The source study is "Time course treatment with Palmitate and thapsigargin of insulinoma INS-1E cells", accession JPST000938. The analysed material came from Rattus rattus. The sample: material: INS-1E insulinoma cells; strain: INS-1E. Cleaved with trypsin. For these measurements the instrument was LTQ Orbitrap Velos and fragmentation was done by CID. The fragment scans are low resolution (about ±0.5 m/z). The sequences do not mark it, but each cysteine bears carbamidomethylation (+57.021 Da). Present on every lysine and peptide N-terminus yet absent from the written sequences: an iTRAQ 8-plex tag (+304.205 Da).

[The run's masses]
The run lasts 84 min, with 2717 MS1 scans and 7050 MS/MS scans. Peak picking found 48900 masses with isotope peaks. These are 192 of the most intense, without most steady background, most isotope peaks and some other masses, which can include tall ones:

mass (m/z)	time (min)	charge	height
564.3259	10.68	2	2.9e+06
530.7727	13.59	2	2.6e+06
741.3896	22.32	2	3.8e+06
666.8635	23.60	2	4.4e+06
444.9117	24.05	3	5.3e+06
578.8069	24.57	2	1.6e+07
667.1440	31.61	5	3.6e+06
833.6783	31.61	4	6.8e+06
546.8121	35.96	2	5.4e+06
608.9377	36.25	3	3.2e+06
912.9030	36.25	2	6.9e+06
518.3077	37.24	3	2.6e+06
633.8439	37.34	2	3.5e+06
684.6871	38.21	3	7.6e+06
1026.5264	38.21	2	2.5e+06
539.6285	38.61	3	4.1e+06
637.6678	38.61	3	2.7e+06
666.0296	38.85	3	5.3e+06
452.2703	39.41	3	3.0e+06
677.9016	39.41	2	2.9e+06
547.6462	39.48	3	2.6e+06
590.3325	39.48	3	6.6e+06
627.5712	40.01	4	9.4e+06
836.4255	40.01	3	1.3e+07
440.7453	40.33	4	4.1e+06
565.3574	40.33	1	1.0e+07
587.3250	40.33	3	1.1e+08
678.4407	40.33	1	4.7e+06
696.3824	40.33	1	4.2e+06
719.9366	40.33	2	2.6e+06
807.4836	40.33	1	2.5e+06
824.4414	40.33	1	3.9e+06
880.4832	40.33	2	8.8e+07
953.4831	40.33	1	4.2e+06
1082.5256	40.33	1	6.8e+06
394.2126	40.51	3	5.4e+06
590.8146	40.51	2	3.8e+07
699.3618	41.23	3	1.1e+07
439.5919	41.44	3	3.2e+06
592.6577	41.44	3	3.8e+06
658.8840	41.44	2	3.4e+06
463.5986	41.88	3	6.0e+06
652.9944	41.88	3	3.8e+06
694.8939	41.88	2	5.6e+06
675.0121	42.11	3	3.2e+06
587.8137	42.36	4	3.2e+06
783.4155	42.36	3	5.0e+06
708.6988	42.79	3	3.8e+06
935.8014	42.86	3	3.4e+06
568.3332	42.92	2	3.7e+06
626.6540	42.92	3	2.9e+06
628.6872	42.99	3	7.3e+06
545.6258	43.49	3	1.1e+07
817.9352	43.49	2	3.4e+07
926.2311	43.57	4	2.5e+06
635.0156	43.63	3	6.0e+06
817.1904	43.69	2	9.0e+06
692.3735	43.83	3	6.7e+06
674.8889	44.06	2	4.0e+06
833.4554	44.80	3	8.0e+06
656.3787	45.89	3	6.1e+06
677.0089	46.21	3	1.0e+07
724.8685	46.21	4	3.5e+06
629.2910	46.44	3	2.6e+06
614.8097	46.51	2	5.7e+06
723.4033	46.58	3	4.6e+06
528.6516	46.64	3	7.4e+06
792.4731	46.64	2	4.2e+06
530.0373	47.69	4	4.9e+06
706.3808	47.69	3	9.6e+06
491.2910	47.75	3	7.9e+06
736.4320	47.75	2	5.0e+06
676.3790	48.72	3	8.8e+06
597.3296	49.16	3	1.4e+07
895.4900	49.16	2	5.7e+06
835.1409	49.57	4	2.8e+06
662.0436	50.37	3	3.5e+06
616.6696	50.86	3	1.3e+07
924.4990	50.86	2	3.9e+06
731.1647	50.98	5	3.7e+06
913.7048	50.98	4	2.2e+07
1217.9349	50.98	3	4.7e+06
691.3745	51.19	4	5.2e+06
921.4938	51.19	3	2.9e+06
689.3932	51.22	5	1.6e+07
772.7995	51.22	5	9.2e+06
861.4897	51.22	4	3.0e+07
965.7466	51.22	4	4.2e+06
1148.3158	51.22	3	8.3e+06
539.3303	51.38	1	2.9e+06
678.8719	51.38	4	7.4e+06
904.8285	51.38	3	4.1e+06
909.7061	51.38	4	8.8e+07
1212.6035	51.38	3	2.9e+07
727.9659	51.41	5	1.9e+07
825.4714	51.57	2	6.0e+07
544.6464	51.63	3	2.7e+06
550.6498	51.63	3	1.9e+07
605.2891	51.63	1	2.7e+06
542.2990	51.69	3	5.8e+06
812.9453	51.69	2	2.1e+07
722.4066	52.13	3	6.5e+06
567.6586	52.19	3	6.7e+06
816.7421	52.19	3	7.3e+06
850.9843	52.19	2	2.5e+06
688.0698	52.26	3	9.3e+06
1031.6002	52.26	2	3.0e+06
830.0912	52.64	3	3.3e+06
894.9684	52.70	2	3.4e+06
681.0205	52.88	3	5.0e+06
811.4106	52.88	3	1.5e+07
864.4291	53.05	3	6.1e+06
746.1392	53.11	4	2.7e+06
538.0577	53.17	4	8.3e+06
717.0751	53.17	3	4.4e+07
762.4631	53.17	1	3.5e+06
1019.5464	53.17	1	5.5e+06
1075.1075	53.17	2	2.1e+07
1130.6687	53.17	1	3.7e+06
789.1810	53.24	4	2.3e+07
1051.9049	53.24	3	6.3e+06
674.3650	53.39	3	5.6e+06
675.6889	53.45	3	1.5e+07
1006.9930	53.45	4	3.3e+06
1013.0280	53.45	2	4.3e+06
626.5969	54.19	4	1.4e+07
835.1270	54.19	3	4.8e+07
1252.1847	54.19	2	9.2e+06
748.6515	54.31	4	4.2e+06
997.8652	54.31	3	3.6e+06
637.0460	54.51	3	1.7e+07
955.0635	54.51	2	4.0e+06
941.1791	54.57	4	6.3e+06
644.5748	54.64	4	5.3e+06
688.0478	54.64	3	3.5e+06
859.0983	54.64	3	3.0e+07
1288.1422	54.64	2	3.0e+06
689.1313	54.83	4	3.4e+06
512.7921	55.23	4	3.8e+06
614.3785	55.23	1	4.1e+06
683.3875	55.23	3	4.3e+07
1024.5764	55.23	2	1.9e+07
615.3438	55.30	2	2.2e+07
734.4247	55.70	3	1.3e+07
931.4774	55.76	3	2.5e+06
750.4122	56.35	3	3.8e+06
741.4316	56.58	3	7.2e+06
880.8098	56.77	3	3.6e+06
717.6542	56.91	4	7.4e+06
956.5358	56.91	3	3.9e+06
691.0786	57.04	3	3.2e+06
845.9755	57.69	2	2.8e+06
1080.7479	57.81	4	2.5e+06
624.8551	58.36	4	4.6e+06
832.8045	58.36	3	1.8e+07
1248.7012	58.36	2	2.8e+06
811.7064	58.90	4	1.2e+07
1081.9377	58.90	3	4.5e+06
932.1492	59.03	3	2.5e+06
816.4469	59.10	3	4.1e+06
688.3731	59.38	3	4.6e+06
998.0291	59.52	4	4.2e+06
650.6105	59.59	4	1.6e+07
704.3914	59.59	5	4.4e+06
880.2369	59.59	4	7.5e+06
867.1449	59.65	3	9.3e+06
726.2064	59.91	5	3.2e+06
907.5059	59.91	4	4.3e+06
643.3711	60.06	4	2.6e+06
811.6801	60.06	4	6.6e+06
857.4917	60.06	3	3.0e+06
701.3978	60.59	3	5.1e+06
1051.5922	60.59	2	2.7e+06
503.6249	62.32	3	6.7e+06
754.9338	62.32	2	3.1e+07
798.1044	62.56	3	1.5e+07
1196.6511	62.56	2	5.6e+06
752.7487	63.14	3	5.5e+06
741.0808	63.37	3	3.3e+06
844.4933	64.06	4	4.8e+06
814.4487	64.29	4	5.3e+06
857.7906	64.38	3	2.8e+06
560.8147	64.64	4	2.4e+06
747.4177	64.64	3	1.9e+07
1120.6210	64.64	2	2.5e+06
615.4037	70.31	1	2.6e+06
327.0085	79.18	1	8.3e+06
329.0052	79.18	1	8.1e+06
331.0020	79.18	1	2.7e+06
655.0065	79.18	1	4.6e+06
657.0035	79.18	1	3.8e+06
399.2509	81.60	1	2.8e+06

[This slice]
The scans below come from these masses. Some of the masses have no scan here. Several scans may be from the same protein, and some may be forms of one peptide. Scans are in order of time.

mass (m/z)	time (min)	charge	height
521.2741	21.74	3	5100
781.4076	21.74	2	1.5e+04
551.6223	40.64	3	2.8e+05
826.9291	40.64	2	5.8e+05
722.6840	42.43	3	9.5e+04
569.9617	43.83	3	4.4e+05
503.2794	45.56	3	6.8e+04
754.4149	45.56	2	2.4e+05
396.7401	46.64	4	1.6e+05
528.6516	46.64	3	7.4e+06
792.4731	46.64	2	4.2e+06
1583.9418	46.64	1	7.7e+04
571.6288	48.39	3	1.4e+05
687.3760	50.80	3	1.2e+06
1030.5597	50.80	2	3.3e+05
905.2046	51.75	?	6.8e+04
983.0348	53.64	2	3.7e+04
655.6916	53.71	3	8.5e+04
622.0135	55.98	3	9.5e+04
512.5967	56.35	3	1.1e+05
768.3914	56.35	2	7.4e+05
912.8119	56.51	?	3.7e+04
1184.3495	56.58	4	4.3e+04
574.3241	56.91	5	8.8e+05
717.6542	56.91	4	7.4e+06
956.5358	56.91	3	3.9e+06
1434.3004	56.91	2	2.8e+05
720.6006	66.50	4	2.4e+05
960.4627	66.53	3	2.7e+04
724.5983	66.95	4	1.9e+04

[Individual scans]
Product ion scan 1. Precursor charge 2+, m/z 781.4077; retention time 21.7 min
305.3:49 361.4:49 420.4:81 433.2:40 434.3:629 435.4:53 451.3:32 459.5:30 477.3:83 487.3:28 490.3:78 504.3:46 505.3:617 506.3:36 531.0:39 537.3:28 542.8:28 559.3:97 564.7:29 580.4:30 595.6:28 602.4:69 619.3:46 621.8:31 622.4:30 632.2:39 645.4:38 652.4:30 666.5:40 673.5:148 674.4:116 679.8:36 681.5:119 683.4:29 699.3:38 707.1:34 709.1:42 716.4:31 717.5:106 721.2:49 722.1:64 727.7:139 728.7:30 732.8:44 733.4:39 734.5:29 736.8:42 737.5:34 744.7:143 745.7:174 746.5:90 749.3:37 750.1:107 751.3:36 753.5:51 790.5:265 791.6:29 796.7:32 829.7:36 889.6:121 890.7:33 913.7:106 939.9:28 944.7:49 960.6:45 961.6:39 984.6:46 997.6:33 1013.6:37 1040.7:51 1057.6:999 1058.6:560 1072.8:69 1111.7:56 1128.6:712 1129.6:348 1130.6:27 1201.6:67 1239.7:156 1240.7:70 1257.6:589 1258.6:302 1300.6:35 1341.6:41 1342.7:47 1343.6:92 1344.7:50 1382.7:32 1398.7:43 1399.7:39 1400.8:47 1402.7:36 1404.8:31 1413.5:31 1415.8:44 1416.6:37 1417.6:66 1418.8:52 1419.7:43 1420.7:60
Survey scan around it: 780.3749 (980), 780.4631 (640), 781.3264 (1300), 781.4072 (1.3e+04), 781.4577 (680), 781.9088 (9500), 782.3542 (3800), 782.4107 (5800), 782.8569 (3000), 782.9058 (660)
Candidate: EAPAVGNEEVSR
Match probability: 99%
Peak annotations: y3 (361.4), b1 (434.3), b1 M+1 (435.4), a2 (477.3), b2-H2O (487.3), y4 (490.3), b2 (505.3), b2 M+1 (506.3), b3 (602.4), y5 (619.3), a4 (645.4), b4 (673.5), y6-NH3 (716.4), y6 (733.4), y7 (790.5), y7 M+1 (791.6), y8 (889.6), y8 M+1 (890.7), y10 (1057.6), y10 M+1 (1058.6), y11 (1128.6), y11 M+1 (1129.6), b9 (1201.6), b10 (1300.6)

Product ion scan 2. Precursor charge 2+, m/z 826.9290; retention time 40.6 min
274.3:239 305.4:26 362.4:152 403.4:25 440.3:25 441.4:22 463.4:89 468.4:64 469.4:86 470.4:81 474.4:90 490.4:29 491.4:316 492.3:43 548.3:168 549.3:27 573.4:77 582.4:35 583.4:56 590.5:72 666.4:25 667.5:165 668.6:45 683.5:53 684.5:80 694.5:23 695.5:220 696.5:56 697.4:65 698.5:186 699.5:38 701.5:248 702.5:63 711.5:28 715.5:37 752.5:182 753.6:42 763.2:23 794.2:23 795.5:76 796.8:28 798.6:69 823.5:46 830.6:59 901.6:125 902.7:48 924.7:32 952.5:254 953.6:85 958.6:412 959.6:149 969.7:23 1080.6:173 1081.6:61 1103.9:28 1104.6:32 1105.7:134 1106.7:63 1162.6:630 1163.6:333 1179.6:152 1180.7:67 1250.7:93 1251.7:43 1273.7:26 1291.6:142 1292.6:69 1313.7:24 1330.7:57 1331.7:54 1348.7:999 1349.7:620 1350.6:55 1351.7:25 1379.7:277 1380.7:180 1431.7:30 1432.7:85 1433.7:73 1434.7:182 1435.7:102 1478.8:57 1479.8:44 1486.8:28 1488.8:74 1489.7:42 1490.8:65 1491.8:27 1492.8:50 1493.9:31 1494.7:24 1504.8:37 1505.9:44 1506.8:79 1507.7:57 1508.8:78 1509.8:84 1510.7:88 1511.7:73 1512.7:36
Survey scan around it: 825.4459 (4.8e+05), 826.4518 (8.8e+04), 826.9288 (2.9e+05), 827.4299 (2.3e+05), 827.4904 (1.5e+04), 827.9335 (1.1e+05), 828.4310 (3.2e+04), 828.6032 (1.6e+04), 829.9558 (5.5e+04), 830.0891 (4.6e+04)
Candidate: GEGFGAEQVAEVR
Match probability: 99%
Peak annotations: y2 (274.3), b1 (362.4), y3 (403.4), a2 (463.4), y4 (474.4), b2 (491.4), b2 M+1 (492.3), b3 (548.3), b3 M+1 (549.3), y5 (573.4), a4 (667.5), y6-H2O (683.5), y6-NH3 (684.5), b4 (695.5), b4 M+1 (696.5), y6 (701.5), y6 M+1 (702.5), b5 (752.5), b5 M+1 (753.6), a6 (795.5), b6 (823.5), y7 (830.6), y8 (901.6), y8 M+1 (902.7), b7 (952.5), b7 M+1 (953.6), y9 (958.6), y9 M+1 (959.6), b8 (1080.6), b8 M+1 (1081.6), y10 (1105.7), y10 M+1 (1106.7), y11 (1162.6), y11 M+1 (1163.6), b9 (1179.6), b9 M+1 (1180.7), b10 (1250.7), b10 M+1 (1251.7), y12-H2O (1273.7), y12 (1291.6), y12 M+1 (1292.6), b11 (1379.7), b11 M+1 (1380.7), b12 (1478.8), b12 M+1 (1479.8)

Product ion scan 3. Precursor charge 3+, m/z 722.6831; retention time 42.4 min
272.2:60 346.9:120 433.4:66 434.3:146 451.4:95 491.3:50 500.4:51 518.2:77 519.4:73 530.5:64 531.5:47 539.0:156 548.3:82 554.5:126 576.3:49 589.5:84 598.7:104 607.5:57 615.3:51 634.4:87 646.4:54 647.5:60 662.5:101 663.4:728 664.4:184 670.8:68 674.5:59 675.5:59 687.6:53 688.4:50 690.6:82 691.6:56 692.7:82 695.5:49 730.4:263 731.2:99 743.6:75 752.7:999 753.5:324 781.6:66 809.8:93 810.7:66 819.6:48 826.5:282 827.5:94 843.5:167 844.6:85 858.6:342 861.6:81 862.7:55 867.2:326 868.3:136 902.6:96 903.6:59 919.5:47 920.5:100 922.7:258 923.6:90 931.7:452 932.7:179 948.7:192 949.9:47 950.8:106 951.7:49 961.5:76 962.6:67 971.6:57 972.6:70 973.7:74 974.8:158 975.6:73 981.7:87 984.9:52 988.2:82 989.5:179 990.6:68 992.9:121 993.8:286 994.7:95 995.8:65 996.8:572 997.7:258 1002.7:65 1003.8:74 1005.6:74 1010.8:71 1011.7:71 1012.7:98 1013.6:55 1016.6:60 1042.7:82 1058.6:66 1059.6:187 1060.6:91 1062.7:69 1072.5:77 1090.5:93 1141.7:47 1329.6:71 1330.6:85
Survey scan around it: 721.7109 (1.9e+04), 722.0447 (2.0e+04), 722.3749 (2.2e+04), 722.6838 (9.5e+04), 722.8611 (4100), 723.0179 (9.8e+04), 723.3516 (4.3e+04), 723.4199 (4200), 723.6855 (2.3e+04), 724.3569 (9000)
Candidate: ENDYYTPTGEFRVDR
Match probability: 99%
Peak annotations: y2-H2O (272.2), y5(2+) (346.9), b1 (434.3), y9(2+) (539.0), b2 (548.3), y10(2+) (589.5), b3-NH3 (646.4), b3 (663.4), b3 M+1 (664.4), y5-H2O (674.5), y5 (692.7), y12(2+) (752.7), y13(2+) (809.8), b4 (826.5), b4 M+1 (827.5), y14(2+) (867.2), b5-H2O (971.6), b5-NH3 (972.6), b5 (989.5), b5 M+1 (990.6), b14(2+) (996.8), b6-H2O (1072.5), b6 (1090.5)

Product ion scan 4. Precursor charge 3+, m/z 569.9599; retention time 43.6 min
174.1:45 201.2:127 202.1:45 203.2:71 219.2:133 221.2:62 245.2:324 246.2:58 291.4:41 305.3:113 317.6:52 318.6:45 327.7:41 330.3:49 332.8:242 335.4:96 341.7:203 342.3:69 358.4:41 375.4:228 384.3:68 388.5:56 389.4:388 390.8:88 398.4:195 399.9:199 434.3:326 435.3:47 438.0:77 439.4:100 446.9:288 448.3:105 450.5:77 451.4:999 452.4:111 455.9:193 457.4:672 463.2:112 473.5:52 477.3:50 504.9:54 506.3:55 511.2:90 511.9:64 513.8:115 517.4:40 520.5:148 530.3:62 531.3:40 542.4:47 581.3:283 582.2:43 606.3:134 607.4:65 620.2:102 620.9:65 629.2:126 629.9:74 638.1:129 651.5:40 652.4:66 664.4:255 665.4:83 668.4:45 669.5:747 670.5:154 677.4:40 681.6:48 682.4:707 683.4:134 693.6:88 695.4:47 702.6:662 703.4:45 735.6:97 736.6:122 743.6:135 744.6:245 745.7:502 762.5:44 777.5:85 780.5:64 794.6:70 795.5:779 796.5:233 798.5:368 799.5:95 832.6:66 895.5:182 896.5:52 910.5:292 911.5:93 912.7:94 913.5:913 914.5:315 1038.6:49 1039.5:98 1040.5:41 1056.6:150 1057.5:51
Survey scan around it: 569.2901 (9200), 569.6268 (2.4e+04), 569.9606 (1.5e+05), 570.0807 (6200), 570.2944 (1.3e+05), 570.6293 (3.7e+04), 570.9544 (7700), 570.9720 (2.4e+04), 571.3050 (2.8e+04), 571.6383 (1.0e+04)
Candidate: none found

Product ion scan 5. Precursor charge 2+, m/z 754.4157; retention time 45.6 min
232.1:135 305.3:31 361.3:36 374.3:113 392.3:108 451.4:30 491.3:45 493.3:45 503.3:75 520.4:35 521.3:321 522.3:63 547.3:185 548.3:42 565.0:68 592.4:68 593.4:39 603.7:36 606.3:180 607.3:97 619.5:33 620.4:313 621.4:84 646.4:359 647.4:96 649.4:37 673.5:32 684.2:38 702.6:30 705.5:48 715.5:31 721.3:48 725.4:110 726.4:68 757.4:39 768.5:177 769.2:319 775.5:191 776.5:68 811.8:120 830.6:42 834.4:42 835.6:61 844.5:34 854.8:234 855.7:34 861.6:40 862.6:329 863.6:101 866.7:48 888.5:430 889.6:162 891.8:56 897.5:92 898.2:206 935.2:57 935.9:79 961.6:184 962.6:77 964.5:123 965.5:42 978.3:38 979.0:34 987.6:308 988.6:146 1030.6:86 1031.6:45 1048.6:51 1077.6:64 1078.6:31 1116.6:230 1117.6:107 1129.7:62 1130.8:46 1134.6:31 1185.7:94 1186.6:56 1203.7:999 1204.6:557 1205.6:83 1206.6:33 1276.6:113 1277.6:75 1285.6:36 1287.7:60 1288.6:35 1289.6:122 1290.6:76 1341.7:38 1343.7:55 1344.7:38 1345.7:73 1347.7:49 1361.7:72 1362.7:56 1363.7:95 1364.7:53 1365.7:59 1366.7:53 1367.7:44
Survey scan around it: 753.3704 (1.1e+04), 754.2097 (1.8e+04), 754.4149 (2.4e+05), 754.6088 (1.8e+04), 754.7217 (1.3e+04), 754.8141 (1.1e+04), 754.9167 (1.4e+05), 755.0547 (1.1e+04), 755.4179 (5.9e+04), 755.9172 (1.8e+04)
Candidate: SEVLEVSVEGR
Match probability: 99%
Peak annotations: y2 (232.1), y3 (361.3), b1 (392.3), a2 (493.3), b2-H2O (503.3), b2 (521.3), b2 M+1 (522.3), y5 (547.3), y5 M+1 (548.3), a3 (592.4), b3 (620.4), b3 M+1 (621.4), y6 (646.4), y6 M+1 (647.4), a4 (705.5), b4-H2O (715.5), y7-H2O (757.4), y7 (775.5), y7 M+1 (776.5), b5-H2O (844.5), b5 (862.6), b5 M+1 (863.6), y8 (888.5), y8 M+1 (889.6), b6 (961.6), b6 M+1 (962.6), y9 (987.6), y9 M+1 (988.6), b7-H2O (1030.6), b7-H2O M+1 (1031.6), b7 (1048.6), y10 (1116.6), y10 M+1 (1117.6), b8-H2O (1129.7), b8-H2O M+1 (1130.8), b9 (1276.6), b9 M+1 (1277.6)

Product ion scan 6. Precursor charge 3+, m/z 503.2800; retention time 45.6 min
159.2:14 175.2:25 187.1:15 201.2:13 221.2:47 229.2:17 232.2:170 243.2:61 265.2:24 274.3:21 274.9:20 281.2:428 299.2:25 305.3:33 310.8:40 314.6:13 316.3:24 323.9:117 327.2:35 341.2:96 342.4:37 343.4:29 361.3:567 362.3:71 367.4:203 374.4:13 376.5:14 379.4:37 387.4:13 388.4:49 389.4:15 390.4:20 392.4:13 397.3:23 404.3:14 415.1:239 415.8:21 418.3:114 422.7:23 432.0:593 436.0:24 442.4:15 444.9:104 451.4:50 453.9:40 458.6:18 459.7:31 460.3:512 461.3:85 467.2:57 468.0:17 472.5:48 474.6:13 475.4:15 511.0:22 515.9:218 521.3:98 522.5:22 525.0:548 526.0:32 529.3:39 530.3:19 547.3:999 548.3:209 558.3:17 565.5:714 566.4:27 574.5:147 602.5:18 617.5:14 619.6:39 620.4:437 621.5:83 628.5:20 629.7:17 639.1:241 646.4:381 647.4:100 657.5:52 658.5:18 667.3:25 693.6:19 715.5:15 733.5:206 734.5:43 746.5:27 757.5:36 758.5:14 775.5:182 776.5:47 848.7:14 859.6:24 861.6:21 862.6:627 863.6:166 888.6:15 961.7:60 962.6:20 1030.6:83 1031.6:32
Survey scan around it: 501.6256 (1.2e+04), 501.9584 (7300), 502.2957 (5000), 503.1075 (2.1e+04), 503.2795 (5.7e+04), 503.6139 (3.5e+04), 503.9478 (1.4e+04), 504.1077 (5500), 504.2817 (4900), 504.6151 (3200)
The same neutral mass as scan 5, in a different charge state and at about the same time. Recurring here: that scan's b5, b6, y2, y3, y5, y6, y7 and y8.
Candidate: SEVLEVSVEGR
Match probability: 99%
Peak annotations: y1 (175.2), y2 (232.2), y5(2+) (274.3), y6(2+) (323.9), y3 (361.3), y3 M+1 (362.3), b4(2+) (367.4), y7(2+) (388.4), b5(2+) (432.0), y8(2+) (444.9), y4 (460.3), y4 M+1 (461.3), b7-H2O(2+) (515.9), b2 (521.3), b2 M+1 (522.5), b7(2+) (525.0), y5 (547.3), y5 M+1 (548.3), b8-H2O(2+) (565.5), b8(2+) (574.5), b3 (620.4), b3 M+1 (621.5), b9(2+) (639.1), y6 (646.4), y6 M+1 (647.4), b4 (733.5), b4 M+1 (734.5), y7 (775.5), y7 M+1 (776.5), b5 (862.6), b5 M+1 (863.6), y8 (888.6), b6 (961.7), b6 M+1 (962.6), b7-H2O (1030.6), b7-H2O M+1 (1031.6)

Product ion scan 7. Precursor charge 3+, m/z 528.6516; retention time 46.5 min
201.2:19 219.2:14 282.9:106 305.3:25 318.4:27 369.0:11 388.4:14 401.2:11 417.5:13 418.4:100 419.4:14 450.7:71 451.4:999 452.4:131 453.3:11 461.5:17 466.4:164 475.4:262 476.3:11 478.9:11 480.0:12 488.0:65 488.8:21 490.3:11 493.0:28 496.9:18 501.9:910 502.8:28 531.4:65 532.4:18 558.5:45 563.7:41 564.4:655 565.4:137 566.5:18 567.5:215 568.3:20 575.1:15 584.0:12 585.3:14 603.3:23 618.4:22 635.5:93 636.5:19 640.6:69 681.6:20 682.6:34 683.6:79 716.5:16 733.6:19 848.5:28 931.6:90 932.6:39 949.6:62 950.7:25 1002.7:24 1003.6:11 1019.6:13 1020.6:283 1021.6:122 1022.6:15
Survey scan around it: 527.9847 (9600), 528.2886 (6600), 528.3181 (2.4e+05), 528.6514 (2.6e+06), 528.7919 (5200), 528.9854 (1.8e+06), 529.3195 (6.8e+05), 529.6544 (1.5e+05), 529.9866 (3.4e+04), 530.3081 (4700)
Candidate: ILSDDTALK
Match probability: 99%
Peak annotations: y2(2+) (282.9), y3(2+) (318.4), b1 (418.4), b1 M+1 (419.4), y1 (451.4), y1 M+1 (452.4), b6-H2O(2+) (466.4), b6(2+) (475.4), b7-H2O(2+) (501.9), b2 (531.4), b2 M+1 (532.4), b8-H2O(2+) (558.5), y2 (564.4), y2 M+1 (565.4), b8(2+) (567.5), y3 (635.5), y3 M+1 (636.5), b5 (848.5), b6-H2O (931.6), b6-H2O M+1 (932.6), b6 (949.6), b6 M+1 (950.7), b7-H2O (1002.7), b7-H2O M+1 (1003.6), b7 (1020.6), b7 M+1 (1021.6)

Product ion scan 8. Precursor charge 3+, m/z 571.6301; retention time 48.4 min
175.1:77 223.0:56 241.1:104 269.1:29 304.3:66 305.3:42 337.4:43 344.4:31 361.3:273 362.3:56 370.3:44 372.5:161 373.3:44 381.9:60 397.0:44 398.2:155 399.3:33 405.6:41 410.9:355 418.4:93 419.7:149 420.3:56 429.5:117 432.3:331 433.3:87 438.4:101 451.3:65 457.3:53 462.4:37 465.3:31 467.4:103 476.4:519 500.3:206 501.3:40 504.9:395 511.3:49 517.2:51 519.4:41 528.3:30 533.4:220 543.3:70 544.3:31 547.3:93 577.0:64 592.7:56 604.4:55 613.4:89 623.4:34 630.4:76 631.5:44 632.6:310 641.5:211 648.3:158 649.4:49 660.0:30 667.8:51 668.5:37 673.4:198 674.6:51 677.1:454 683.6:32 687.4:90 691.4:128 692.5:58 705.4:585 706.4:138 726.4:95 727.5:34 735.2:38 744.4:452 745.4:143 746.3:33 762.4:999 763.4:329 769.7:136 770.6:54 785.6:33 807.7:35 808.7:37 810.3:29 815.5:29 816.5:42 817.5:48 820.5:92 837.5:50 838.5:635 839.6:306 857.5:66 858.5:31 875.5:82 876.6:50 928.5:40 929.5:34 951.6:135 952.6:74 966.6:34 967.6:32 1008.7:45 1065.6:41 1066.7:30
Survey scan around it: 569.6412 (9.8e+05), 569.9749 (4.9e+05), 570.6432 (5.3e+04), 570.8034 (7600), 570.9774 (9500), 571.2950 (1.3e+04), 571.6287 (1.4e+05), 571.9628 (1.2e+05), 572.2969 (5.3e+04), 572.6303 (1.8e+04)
Candidate: LEGSFLGGSEAGER
Match probability: 99%
Peak annotations: y2 (304.3), y3 (361.3), y3 M+1 (362.3), y8(2+) (381.9), b1 (418.4), y9-H2O(2+) (429.5), y4 (432.3), y4 M+1 (433.3), y9(2+) (438.4), b6(2+) (476.4), b7(2+) (504.9), a2 (519.4), b8(2+) (533.4), y5-H2O (543.3), b2 (547.3), b3 (604.4), b10-H2O(2+) (632.6), b10(2+) (641.5), y6 (648.3), y6 M+1 (649.4), b4-H2O (673.4), b4-H2O M+1 (674.6), b11(2+) (677.1), y7-H2O (687.4), b4 (691.4), b4 M+1 (692.5), y7 or b12(2+) (705.4), y8 (762.4), y8 M+1 (763.4), b5-H2O (820.5), b5 (838.5), b5 M+1 (839.6), y9 (875.5), y9 M+1 (876.6), b6 (951.6), b6 M+1 (952.6), b7 (1008.7), b8 (1065.6), b8 M+1 (1066.7)

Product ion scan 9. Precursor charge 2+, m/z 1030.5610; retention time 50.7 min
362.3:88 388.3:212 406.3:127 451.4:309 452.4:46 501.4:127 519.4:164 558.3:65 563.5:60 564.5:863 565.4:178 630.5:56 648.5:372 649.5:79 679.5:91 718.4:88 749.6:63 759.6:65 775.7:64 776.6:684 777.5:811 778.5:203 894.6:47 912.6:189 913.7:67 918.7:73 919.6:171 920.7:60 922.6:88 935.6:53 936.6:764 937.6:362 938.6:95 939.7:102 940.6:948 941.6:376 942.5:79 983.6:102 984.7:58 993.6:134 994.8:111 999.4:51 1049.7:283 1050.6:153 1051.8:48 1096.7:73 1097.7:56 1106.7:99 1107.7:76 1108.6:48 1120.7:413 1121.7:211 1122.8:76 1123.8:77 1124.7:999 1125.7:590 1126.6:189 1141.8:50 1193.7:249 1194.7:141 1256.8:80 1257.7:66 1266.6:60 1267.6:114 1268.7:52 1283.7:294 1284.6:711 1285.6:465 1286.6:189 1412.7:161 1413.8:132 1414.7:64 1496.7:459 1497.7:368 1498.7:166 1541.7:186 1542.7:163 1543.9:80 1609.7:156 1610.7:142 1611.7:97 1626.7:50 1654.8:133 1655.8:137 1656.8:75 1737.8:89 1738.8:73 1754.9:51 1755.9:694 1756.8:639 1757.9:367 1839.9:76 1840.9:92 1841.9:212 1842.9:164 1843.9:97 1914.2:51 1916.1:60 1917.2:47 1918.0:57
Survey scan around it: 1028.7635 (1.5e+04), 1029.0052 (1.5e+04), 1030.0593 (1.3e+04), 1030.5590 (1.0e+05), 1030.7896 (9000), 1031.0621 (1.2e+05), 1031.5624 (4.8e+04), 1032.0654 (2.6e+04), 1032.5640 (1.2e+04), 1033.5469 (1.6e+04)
Candidate: TIEEYAICPDLK
Match probability: 99%
Peak annotations: b1 (406.3), y1 (451.4), y1 M+1 (452.4), b2-H2O (501.4), b2 (519.4), y2 (564.5), y2 M+1 (565.4), b3-H2O (630.5), b3 (648.5), b3 M+1 (649.5), y3 (679.5), a4 (749.6), y4 (776.6), b4 (777.5), b4 M+1 (778.5), a5 (912.6), y5-H2O (918.7), y5-NH3 (919.6), y5-NH3 M+1 (920.7), b5-H2O (922.6), y5 (936.6), y5 M+1 (937.6), b5 (940.6), b5 M+1 (941.6), a6 (983.6), b6-H2O (993.6), y6 (1049.7), y6 M+1 (1050.6), a7 (1096.7), b7-H2O (1106.7), b7-H2O M+1 (1107.7), y7 (1120.7), y7 M+1 (1121.7), b7 (1124.7), b7 M+1 (1125.7), a8 (1256.8), y8 (1283.7), b8 (1284.6), b8 M+1 (1285.6), y9 (1412.7), y9 M+1 (1413.8), b10 (1496.7), b10 M+1 (1497.7), b11 (1609.7), b11 M+1 (1610.7)

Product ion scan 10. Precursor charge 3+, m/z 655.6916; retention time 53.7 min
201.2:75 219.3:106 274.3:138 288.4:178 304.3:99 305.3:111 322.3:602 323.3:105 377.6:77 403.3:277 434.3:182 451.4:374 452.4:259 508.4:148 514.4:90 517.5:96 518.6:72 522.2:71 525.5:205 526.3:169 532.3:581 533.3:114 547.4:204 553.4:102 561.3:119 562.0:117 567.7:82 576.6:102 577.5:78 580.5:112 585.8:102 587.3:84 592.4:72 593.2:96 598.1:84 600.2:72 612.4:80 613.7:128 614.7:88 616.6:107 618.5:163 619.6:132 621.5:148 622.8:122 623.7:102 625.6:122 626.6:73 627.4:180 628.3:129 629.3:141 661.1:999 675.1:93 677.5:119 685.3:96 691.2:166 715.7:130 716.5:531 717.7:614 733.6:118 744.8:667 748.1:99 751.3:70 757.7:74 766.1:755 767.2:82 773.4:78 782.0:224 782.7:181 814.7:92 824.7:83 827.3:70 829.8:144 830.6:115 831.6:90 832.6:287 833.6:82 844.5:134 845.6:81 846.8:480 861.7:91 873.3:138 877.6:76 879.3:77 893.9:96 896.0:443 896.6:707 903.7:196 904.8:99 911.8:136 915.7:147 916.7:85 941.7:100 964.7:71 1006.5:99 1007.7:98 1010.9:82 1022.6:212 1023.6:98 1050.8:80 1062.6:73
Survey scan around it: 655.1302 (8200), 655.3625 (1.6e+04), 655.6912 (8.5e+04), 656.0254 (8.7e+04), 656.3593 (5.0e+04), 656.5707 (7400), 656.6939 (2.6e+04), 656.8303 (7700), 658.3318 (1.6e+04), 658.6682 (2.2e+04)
Candidate: EIVSVAM(ox)AQALEEVR
Match probability: 99%
Peak annotations: y2 (274.3), y3 (403.3), b1 (434.3), y4-H2O (514.4), y4 (532.3), y4 M+1 (533.3), b2 (547.4), b8(2+) (561.3), a3 (618.5), b9(2+) (625.6), y5-H2O (627.4), b10(2+) (661.1), y6 (716.5), b11(2+) (717.7), b4 (733.6), y14-H2O(2+) (757.7), b12(2+) (782.0), b5 (832.6), b5 M+1 (833.6), y7 (844.5), y7 M+1 (845.6), b13(2+) (846.8), b14(2+) (896.0), b6 (903.7), b6 M+1 (904.8), y9 (1062.6)

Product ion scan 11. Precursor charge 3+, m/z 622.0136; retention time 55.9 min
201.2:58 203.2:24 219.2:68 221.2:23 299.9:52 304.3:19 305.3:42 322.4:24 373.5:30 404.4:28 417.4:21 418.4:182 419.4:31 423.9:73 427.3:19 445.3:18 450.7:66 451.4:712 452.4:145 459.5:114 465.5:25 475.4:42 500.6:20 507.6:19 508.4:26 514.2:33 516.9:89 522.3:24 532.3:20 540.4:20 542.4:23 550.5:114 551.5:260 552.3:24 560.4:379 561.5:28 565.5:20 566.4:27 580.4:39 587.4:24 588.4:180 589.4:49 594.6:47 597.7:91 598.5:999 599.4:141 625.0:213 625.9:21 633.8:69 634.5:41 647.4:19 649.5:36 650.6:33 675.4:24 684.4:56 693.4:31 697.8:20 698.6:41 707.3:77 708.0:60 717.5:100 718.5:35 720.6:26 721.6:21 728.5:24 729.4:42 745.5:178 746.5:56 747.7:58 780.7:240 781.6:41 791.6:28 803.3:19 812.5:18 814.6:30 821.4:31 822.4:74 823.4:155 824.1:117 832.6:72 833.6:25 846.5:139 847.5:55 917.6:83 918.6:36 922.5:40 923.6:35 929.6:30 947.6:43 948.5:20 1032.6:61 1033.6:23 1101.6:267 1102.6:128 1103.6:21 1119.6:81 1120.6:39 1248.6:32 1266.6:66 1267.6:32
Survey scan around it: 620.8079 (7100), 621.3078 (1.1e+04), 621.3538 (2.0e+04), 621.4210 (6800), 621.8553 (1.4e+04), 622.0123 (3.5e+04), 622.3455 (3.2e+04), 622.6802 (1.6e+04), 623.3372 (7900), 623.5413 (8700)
Candidate: IGIEEADSFFK
Match probability: 99%
Peak annotations: b1 (418.4), b1 M+1 (419.4), y1 (451.4), y1 M+1 (452.4), b6(2+) (459.5), b2 (475.4), b7(2+) (516.9), b8-H2O(2+) (551.5), a3 or b8(2+) (560.4), y2-H2O (580.4), b3 (588.4), b3 M+1 (589.4), y2 (598.5), y2 M+1 (599.4), b9-H2O(2+) (625.0), b4 (717.5), b4 M+1 (718.5), y3-NH3 (728.5), y3 (745.5), y3 M+1 (746.5), y4-H2O (814.6), y4 (832.6), y4 M+1 (833.6), b5 (846.5), b5 M+1 (847.5), b6 (917.6), b6 M+1 (918.6), y5 (947.6), y5 M+1 (948.5), b7 (1032.6), b7 M+1 (1033.6), b8-H2O (1101.6), b8-H2O M+1 (1102.6), b8 (1119.6), b8 M+1 (1120.6), b9 (1266.6), b9 M+1 (1267.6)

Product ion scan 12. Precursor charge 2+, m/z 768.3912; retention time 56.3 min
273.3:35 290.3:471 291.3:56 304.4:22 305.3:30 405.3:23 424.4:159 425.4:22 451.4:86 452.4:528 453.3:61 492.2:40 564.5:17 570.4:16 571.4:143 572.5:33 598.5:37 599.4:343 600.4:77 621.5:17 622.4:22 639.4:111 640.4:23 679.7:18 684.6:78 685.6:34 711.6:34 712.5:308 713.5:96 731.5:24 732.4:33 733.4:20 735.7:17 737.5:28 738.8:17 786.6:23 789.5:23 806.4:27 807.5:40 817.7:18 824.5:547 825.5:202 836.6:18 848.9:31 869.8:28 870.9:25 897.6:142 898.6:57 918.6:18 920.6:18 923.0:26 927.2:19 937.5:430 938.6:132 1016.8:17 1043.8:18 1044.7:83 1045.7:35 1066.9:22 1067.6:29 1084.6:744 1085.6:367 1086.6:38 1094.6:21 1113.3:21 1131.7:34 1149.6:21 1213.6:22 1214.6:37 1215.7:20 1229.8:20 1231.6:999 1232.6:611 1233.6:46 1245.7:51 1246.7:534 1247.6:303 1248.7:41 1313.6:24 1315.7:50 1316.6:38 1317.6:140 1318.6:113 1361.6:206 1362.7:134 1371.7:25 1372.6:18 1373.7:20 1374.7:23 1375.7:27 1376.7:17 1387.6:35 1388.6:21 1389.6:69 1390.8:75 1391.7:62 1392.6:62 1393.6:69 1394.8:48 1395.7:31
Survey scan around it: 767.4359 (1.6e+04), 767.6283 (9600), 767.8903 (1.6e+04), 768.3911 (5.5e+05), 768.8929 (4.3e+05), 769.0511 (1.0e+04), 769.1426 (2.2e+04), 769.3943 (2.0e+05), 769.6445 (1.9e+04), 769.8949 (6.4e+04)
Candidate: FFLGQFSDDR
Match probability: 99%
Peak annotations: y2-NH3 (273.3), y2 (290.3), y3 (405.3), a1 (424.4), b1 (452.4), b1 M+1 (453.3), y4 (492.2), a2 (571.4), b2 (599.4), b2 M+1 (600.4), y5-NH3 (622.4), y5 (639.4), y5 M+1 (640.4), a3 (684.6), b3 (712.5), b3 M+1 (713.5), y7-H2O (806.4), y7-NH3 (807.5), y7 (824.5), y7 M+1 (825.5), b5 (897.6), b5 M+1 (898.6), y8 (937.5), y8 M+1 (938.6), b6 (1044.7), b6 M+1 (1045.7), y9-NH3 (1067.6), y9 (1084.6), y9 M+1 (1085.6), b7 (1131.7), b8 (1246.7), b8 M+1 (1247.6), b9 (1361.6), b9 M+1 (1362.7)

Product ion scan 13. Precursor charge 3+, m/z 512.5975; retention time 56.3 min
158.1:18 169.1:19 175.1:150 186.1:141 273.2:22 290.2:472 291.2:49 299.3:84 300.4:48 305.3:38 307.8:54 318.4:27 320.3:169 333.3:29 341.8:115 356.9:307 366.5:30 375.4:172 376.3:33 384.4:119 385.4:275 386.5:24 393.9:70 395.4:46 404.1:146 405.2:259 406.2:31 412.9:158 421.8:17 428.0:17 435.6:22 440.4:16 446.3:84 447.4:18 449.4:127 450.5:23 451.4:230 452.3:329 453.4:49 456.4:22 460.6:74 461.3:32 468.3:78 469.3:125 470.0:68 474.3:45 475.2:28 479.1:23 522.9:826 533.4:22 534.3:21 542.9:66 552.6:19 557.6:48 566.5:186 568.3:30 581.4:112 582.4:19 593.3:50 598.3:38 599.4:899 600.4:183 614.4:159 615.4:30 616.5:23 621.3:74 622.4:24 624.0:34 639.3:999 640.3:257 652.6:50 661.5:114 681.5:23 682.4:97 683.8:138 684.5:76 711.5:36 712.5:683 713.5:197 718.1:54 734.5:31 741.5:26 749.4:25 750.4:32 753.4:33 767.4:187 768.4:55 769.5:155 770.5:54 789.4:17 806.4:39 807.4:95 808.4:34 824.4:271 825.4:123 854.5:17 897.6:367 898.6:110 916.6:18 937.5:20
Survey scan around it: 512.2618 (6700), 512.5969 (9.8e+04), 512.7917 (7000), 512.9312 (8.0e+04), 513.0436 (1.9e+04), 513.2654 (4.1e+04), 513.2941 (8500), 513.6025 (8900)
The same neutral mass as scan 12, at another charge and at about the same time. Shared peaks include scan 12's b2, b3, b5, y2, y3, y5, y7 and y8.
Candidate: FFLGQFSDDR
Match probability: 99%
Peak annotations: y1 (175.1), y2-NH3 (273.2), y2 (290.2), y5(2+) (320.3), b3(2+) (356.9), y6-H2O(2+) (375.4), y6(2+) (384.4), b4(2+) (385.4), y3 (405.2), y3 M+1 (406.2), y7(2+) (412.9), b5(2+) (449.4), b1 (452.3), b1 M+1 (453.4), y8(2+) (469.3), y4-H2O (474.3), b6(2+) (522.9), y9(2+) (542.9), b7(2+) (566.5), b2-H2O (581.4), b2-H2O M+1 (582.4), b2 (599.4), b2 M+1 (600.4), y5 (639.3), y5 M+1 (640.3), a3 (684.5), b3 (712.5), b3 M+1 (713.5), y6 (767.4), y6 M+1 (768.4), b4 (769.5), b4 M+1 (770.5), y7-NH3 (807.4), y7-NH3 M+1 (808.4), y7 (824.4), y7 M+1 (825.4), b5 (897.6), b5 M+1 (898.6), y8 (937.5)

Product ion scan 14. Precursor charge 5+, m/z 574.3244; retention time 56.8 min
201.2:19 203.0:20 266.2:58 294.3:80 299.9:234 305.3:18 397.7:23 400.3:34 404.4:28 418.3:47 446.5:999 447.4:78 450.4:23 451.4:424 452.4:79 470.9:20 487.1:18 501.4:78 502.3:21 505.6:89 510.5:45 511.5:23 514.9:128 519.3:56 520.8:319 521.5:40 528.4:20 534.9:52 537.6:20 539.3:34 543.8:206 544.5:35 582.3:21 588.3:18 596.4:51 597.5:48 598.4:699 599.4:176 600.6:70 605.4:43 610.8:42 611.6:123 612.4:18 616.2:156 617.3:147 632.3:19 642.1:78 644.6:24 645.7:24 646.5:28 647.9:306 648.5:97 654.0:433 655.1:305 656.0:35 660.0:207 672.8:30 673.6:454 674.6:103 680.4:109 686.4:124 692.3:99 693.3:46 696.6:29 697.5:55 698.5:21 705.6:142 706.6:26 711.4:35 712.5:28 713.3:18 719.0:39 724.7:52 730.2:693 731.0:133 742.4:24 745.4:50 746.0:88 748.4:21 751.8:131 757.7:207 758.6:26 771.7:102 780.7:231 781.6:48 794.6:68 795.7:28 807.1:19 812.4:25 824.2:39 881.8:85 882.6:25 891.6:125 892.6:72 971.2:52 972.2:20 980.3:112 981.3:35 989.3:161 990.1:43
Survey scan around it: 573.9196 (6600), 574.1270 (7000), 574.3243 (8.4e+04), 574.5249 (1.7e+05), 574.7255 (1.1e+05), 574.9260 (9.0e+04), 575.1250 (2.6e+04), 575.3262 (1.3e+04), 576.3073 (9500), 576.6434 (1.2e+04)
Candidate: VSLERLDLDLTSDSQPPVFK
Match probability: 99%
Peak annotations: y2(2+) (299.9), b1 (404.4), y5(2+) (446.5), y1 (451.4), y1 M+1 (452.4), y2 (598.4), y2 M+1 (599.4), y8(2+) (611.6), b8(2+) (616.2), b9(2+) (673.6), y3-NH3 (680.4), y3 (697.5), y3 M+1 (698.5), y10(2+) (705.6), b10(2+) (730.2), b11-H2O(2+) (771.7), b11(2+) (780.7), y4 (794.6), y4 M+1 (795.7), b13(2+) (881.8), y5 (891.6), y5 M+1 (892.6), b15-H2O(2+) (980.3), b15(2+) (989.3)

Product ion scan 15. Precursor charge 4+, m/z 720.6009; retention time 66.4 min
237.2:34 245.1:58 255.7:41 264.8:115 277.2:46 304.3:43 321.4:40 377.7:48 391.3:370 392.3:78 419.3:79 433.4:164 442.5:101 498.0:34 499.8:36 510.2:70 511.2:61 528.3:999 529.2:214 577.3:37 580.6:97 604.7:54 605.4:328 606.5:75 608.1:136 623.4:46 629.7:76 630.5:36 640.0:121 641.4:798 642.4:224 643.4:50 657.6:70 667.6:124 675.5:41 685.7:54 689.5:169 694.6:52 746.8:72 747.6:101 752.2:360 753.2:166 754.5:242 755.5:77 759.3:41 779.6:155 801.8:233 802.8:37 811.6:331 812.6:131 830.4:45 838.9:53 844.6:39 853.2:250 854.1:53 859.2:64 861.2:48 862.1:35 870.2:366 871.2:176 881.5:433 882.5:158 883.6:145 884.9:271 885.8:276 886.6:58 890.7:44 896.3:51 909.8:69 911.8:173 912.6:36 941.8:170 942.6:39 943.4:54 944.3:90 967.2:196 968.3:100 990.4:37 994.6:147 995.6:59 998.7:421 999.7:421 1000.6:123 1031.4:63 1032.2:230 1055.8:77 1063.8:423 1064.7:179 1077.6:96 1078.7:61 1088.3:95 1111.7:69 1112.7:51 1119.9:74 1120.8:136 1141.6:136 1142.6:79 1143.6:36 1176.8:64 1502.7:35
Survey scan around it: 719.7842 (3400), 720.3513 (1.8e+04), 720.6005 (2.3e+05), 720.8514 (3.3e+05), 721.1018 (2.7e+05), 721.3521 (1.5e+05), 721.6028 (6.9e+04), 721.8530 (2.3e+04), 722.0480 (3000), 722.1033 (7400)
Candidate: NGEFELM(ox)HVDEFIDELLHSER
Match probability: 99%
Peak annotations: y4(2+) (264.8), y2 (304.3), y3 (391.3), y3 M+1 (392.3), b1 (419.3), y7(2+) (442.5), y8(2+) (499.8), y4-H2O (510.2), y4 (528.3), y4 M+1 (529.2), a3 (577.3), y14(3+) (580.6), b3 (605.4), b3 M+1 (606.5), y5-H2O (623.4), b8(2+) (640.0), y5 (641.4), y5 M+1 (642.4), b9(2+) (689.5), y11(2+) (694.6), y12(2+) (752.2), y6 (754.5), y6 M+1 (755.5), y13(2+) (801.8), b11(2+) (811.6), y14(2+) (870.2), b5 (881.5), b5 M+1 (882.5), y7 (883.6), b12(2+) (884.9), b13(2+) (941.8), y15(2+) (943.4), b6 (994.6), b6 M+1 (995.6), y8 (998.7), b15(2+) (1063.8), y9 (1111.7), y9 M+1 (1112.7), b7 (1141.6), b7 M+1 (1142.6), b17(2+) (1176.8), y12 (1502.7)

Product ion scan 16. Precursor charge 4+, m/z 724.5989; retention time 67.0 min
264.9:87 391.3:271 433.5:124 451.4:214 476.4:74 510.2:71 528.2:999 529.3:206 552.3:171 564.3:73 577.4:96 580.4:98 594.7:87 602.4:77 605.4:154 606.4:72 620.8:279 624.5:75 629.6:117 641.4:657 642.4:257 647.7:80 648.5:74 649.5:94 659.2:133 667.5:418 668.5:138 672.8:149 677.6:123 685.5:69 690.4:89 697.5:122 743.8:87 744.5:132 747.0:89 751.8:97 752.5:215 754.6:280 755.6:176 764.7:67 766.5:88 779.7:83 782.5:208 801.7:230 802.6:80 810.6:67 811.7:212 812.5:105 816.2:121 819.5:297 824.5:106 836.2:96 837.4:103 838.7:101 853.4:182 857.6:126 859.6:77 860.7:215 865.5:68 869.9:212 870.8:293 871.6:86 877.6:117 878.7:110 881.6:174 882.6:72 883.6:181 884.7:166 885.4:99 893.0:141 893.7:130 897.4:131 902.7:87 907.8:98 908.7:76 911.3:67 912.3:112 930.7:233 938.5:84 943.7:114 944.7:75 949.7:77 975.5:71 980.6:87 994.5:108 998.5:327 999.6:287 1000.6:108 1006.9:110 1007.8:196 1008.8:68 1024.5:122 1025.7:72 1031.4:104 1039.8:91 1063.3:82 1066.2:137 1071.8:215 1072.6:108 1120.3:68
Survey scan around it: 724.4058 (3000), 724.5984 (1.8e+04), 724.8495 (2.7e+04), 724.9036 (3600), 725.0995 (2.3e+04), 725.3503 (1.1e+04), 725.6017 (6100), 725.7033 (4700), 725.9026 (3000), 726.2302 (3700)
Relative to scan 15, this peptide measures about 15.99 Da heavier. The peaks in common include scan 15's y3, y4, y5, y7, y8, y12(2+), y13(2+) and y14(2+). Moved by the same mass, divided by the ion's charge: that scan's b9(2+) to 697.5, b11(2+) to 819.5, b12(2+) to 893.0, b13(2+) to 949.7, b15(2+) to 1071.8.
Candidate: NGEFELM(diox)HVDEFIDELLHSER
Match probability: 90%
Peak annotations: y3 (391.3), b2 (476.4), y4-H2O (510.2), y4 (528.2), y4 M+1 (529.3), a3 (577.4), b3 (605.4), b3 M+1 (606.4), y5-NH3 (624.5), y5 (641.4), y5 M+1 (642.4), y11-H2O(2+) (685.5), b9(2+) (697.5), y12(2+) (751.8), b4 (752.5), y18(3+) (764.7), y13(2+) (801.7), b11-H2O(2+) (810.6), b11(2+) (819.5), y7-H2O (865.5), y14(2+) (869.9), b5 (881.6), b5 M+1 (882.6), y7 (883.6), b12(2+) (893.0), b13(2+) (949.7), b6 (994.5), y8 (998.5), b15(2+) (1071.8)

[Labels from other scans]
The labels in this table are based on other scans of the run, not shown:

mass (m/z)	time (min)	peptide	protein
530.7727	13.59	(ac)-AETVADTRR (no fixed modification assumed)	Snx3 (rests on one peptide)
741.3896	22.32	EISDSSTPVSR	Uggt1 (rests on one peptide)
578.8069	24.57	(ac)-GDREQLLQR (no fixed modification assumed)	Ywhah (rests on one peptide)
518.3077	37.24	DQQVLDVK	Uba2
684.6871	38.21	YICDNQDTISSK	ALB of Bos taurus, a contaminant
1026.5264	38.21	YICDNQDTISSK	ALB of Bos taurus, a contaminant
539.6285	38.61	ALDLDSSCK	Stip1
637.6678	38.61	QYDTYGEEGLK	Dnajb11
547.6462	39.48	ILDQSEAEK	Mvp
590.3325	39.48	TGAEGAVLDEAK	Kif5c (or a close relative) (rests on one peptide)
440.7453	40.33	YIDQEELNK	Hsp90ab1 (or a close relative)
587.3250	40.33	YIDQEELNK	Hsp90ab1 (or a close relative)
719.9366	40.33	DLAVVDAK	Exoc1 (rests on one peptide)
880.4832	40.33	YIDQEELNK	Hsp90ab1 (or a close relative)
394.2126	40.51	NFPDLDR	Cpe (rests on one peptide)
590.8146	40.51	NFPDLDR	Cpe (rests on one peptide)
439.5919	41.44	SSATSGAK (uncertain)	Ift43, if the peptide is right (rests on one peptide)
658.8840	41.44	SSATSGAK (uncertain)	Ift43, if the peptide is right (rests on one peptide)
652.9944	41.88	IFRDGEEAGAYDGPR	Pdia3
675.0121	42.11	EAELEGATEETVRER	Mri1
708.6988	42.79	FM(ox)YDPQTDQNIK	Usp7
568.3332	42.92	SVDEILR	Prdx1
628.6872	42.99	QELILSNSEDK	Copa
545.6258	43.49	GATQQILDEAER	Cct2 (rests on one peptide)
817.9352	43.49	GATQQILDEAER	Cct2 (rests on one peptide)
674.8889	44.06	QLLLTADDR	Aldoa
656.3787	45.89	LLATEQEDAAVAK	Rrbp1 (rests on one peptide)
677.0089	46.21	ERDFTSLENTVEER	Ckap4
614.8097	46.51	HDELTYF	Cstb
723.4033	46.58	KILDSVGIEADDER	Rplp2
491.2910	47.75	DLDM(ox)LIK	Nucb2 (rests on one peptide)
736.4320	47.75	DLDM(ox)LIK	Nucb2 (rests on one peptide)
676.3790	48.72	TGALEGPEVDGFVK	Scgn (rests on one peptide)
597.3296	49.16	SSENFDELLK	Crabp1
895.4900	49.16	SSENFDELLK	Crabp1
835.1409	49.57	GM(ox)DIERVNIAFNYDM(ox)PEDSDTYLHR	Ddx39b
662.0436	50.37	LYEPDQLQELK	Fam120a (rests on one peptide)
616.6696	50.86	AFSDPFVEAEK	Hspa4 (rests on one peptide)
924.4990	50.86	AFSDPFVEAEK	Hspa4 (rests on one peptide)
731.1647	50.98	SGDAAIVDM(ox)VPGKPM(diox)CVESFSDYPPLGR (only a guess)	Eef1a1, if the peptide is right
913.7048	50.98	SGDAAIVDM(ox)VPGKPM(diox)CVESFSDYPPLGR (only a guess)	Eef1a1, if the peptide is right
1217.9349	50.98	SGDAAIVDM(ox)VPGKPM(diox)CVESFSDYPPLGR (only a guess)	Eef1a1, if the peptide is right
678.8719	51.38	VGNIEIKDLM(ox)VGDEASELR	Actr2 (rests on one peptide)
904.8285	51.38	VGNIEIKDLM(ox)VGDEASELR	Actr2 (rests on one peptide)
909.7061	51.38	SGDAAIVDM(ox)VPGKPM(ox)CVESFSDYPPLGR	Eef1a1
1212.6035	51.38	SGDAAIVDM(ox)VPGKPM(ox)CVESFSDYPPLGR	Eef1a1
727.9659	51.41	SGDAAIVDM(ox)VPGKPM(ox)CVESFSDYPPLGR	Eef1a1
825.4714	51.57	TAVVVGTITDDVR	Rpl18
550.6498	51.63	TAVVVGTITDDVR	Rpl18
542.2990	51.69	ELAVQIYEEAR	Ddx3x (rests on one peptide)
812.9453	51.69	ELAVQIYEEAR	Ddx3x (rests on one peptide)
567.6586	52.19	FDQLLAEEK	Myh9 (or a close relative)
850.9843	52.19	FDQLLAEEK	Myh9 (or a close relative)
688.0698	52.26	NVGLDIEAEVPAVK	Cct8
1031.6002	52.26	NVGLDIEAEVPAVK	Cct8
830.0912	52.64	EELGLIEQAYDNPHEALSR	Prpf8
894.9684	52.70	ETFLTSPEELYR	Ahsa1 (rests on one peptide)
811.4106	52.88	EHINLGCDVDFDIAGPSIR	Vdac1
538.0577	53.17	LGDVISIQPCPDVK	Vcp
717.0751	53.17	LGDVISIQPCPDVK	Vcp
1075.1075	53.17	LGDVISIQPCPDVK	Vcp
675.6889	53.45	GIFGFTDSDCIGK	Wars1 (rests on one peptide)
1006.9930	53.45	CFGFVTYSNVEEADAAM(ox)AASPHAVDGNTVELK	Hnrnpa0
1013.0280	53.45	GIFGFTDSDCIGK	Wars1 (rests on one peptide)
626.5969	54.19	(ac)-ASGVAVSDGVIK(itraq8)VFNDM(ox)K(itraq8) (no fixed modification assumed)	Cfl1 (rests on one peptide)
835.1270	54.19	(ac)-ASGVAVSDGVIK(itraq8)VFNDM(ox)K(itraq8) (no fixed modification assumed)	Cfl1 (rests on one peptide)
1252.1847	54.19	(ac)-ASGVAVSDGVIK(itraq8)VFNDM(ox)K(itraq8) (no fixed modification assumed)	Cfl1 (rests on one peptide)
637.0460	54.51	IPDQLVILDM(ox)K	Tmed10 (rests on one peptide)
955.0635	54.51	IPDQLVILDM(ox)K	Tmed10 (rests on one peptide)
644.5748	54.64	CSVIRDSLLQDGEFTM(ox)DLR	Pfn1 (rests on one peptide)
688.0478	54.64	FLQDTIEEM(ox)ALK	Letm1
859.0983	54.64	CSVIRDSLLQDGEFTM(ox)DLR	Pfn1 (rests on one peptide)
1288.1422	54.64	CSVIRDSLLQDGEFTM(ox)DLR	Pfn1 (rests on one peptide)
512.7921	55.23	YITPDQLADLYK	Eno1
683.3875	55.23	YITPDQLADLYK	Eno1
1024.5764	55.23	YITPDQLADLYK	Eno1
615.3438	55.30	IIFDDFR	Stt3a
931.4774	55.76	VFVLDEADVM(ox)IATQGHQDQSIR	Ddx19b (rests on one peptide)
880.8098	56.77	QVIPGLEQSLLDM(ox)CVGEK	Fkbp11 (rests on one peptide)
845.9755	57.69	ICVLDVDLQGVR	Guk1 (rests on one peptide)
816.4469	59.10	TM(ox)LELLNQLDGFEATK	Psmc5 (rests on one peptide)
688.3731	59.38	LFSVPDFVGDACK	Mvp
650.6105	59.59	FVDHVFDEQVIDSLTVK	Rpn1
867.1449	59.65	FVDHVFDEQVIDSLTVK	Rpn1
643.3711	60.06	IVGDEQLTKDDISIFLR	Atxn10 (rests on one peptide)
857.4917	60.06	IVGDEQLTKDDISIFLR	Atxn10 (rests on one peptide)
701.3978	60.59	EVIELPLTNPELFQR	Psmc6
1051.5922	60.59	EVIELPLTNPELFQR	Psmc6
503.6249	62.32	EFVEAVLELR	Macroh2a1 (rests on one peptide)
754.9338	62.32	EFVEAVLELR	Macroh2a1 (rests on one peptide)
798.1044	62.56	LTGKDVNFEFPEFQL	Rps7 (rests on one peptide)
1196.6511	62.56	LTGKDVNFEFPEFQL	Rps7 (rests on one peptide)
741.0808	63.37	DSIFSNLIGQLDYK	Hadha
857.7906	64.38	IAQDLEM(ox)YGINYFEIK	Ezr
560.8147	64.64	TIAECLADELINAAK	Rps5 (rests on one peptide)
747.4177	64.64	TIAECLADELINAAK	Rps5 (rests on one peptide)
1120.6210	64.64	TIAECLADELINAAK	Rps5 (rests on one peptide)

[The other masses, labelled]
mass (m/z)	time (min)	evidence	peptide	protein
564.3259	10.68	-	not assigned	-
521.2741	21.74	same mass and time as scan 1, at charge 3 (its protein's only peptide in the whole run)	EAPAVGNEEVSR	Mideas (rests on one peptide)
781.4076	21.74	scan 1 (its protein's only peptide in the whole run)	EAPAVGNEEVSR	Mideas (rests on one peptide)
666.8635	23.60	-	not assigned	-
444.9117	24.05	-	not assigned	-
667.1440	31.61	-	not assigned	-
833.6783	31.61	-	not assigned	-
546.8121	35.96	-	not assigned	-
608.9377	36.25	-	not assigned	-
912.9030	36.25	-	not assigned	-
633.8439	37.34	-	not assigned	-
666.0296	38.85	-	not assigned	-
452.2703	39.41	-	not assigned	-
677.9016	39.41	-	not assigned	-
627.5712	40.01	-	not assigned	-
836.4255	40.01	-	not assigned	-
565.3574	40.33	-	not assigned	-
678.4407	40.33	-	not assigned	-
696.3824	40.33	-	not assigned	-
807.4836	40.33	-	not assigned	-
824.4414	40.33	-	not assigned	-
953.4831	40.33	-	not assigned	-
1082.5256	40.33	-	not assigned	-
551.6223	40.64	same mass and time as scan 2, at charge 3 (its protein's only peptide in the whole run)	GEGFGAEQVAEVR	Syne2 (rests on one peptide)
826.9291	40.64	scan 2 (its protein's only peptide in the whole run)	GEGFGAEQVAEVR	Syne2 (rests on one peptide)
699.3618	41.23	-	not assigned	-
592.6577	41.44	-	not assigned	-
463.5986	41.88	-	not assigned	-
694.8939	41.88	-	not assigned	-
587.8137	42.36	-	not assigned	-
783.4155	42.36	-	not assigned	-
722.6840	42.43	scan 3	ENDYYTPTGEFRVDR	Stt3a
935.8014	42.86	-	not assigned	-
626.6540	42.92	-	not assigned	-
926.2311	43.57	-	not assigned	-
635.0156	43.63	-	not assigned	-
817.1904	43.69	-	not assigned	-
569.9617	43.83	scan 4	not assigned	-
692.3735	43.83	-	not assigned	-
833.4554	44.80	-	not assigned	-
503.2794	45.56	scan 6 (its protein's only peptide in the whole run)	SEVLEVSVEGR	Atg101 (rests on one peptide)
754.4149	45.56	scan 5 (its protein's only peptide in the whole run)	SEVLEVSVEGR	Atg101 (rests on one peptide)
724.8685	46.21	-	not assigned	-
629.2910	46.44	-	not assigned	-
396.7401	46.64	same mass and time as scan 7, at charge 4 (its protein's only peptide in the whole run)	ILSDDTALK	Rad23b (rests on one peptide)
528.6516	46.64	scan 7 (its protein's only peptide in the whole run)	ILSDDTALK	Rad23b (rests on one peptide)
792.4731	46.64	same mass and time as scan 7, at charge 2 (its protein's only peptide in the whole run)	ILSDDTALK	Rad23b (rests on one peptide)
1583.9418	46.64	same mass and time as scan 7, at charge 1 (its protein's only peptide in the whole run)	ILSDDTALK	Rad23b (rests on one peptide)
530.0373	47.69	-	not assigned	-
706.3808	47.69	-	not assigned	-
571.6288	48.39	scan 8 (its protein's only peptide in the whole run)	LEGSFLGGSEAGER	Vgf (rests on one peptide)
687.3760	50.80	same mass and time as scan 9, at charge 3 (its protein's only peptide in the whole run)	TIEEYAICPDLK	Pgm1 (rests on one peptide)
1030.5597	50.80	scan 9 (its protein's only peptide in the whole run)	TIEEYAICPDLK	Pgm1 (rests on one peptide)
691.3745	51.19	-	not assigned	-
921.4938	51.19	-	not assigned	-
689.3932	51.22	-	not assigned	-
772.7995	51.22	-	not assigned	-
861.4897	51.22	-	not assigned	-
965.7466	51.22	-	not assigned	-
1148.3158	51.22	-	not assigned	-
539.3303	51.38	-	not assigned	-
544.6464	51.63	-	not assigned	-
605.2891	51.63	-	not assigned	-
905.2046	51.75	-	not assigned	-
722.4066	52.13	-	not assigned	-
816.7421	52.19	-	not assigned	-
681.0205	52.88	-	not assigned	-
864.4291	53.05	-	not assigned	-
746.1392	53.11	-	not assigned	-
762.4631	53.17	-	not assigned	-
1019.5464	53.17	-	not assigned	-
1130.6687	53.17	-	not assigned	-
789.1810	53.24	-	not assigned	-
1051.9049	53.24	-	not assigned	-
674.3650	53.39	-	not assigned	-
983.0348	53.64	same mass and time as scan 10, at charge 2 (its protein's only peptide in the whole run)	EIVSVAM(ox)AQALEEVR	Golga1 (rests on one peptide)
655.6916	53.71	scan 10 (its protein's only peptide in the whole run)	EIVSVAM(ox)AQALEEVR	Golga1 (rests on one peptide)
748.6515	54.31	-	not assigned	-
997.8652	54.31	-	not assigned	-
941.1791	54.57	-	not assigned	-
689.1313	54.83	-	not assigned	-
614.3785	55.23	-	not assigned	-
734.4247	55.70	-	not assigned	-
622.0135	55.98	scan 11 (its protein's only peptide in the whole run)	IGIEEADSFFK	Hps3 (rests on one peptide)
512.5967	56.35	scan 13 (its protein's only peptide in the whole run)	FFLGQFSDDR	Msh6 (rests on one peptide)
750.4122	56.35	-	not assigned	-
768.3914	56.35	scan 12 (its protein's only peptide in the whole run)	FFLGQFSDDR	Msh6 (rests on one peptide)
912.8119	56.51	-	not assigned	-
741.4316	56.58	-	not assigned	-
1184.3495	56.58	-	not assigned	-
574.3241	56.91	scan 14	VSLERLDLDLTSDSQPPVFK	Trim28
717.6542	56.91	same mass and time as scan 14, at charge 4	VSLERLDLDLTSDSQPPVFK	Trim28
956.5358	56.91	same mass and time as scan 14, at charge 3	VSLERLDLDLTSDSQPPVFK	Trim28
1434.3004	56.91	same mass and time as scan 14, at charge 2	VSLERLDLDLTSDSQPPVFK	Trim28
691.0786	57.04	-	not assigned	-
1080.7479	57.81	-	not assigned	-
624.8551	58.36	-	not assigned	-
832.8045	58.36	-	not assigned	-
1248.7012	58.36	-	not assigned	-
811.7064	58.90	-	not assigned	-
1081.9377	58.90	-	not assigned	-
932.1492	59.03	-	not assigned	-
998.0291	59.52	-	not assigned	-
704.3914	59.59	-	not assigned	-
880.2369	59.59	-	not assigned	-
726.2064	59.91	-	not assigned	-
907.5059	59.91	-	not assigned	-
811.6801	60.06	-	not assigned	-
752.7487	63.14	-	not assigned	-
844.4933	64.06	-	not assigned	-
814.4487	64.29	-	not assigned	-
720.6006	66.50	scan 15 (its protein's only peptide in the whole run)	NGEFELM(ox)HVDEFIDELLHSER	Prpf38a (rests on one peptide)
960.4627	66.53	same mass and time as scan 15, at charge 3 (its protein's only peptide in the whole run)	NGEFELM(ox)HVDEFIDELLHSER	Prpf38a (rests on one peptide)
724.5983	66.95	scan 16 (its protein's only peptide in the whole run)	NGEFELM(diox)HVDEFIDELLHSER	Prpf38a (rests on one peptide)
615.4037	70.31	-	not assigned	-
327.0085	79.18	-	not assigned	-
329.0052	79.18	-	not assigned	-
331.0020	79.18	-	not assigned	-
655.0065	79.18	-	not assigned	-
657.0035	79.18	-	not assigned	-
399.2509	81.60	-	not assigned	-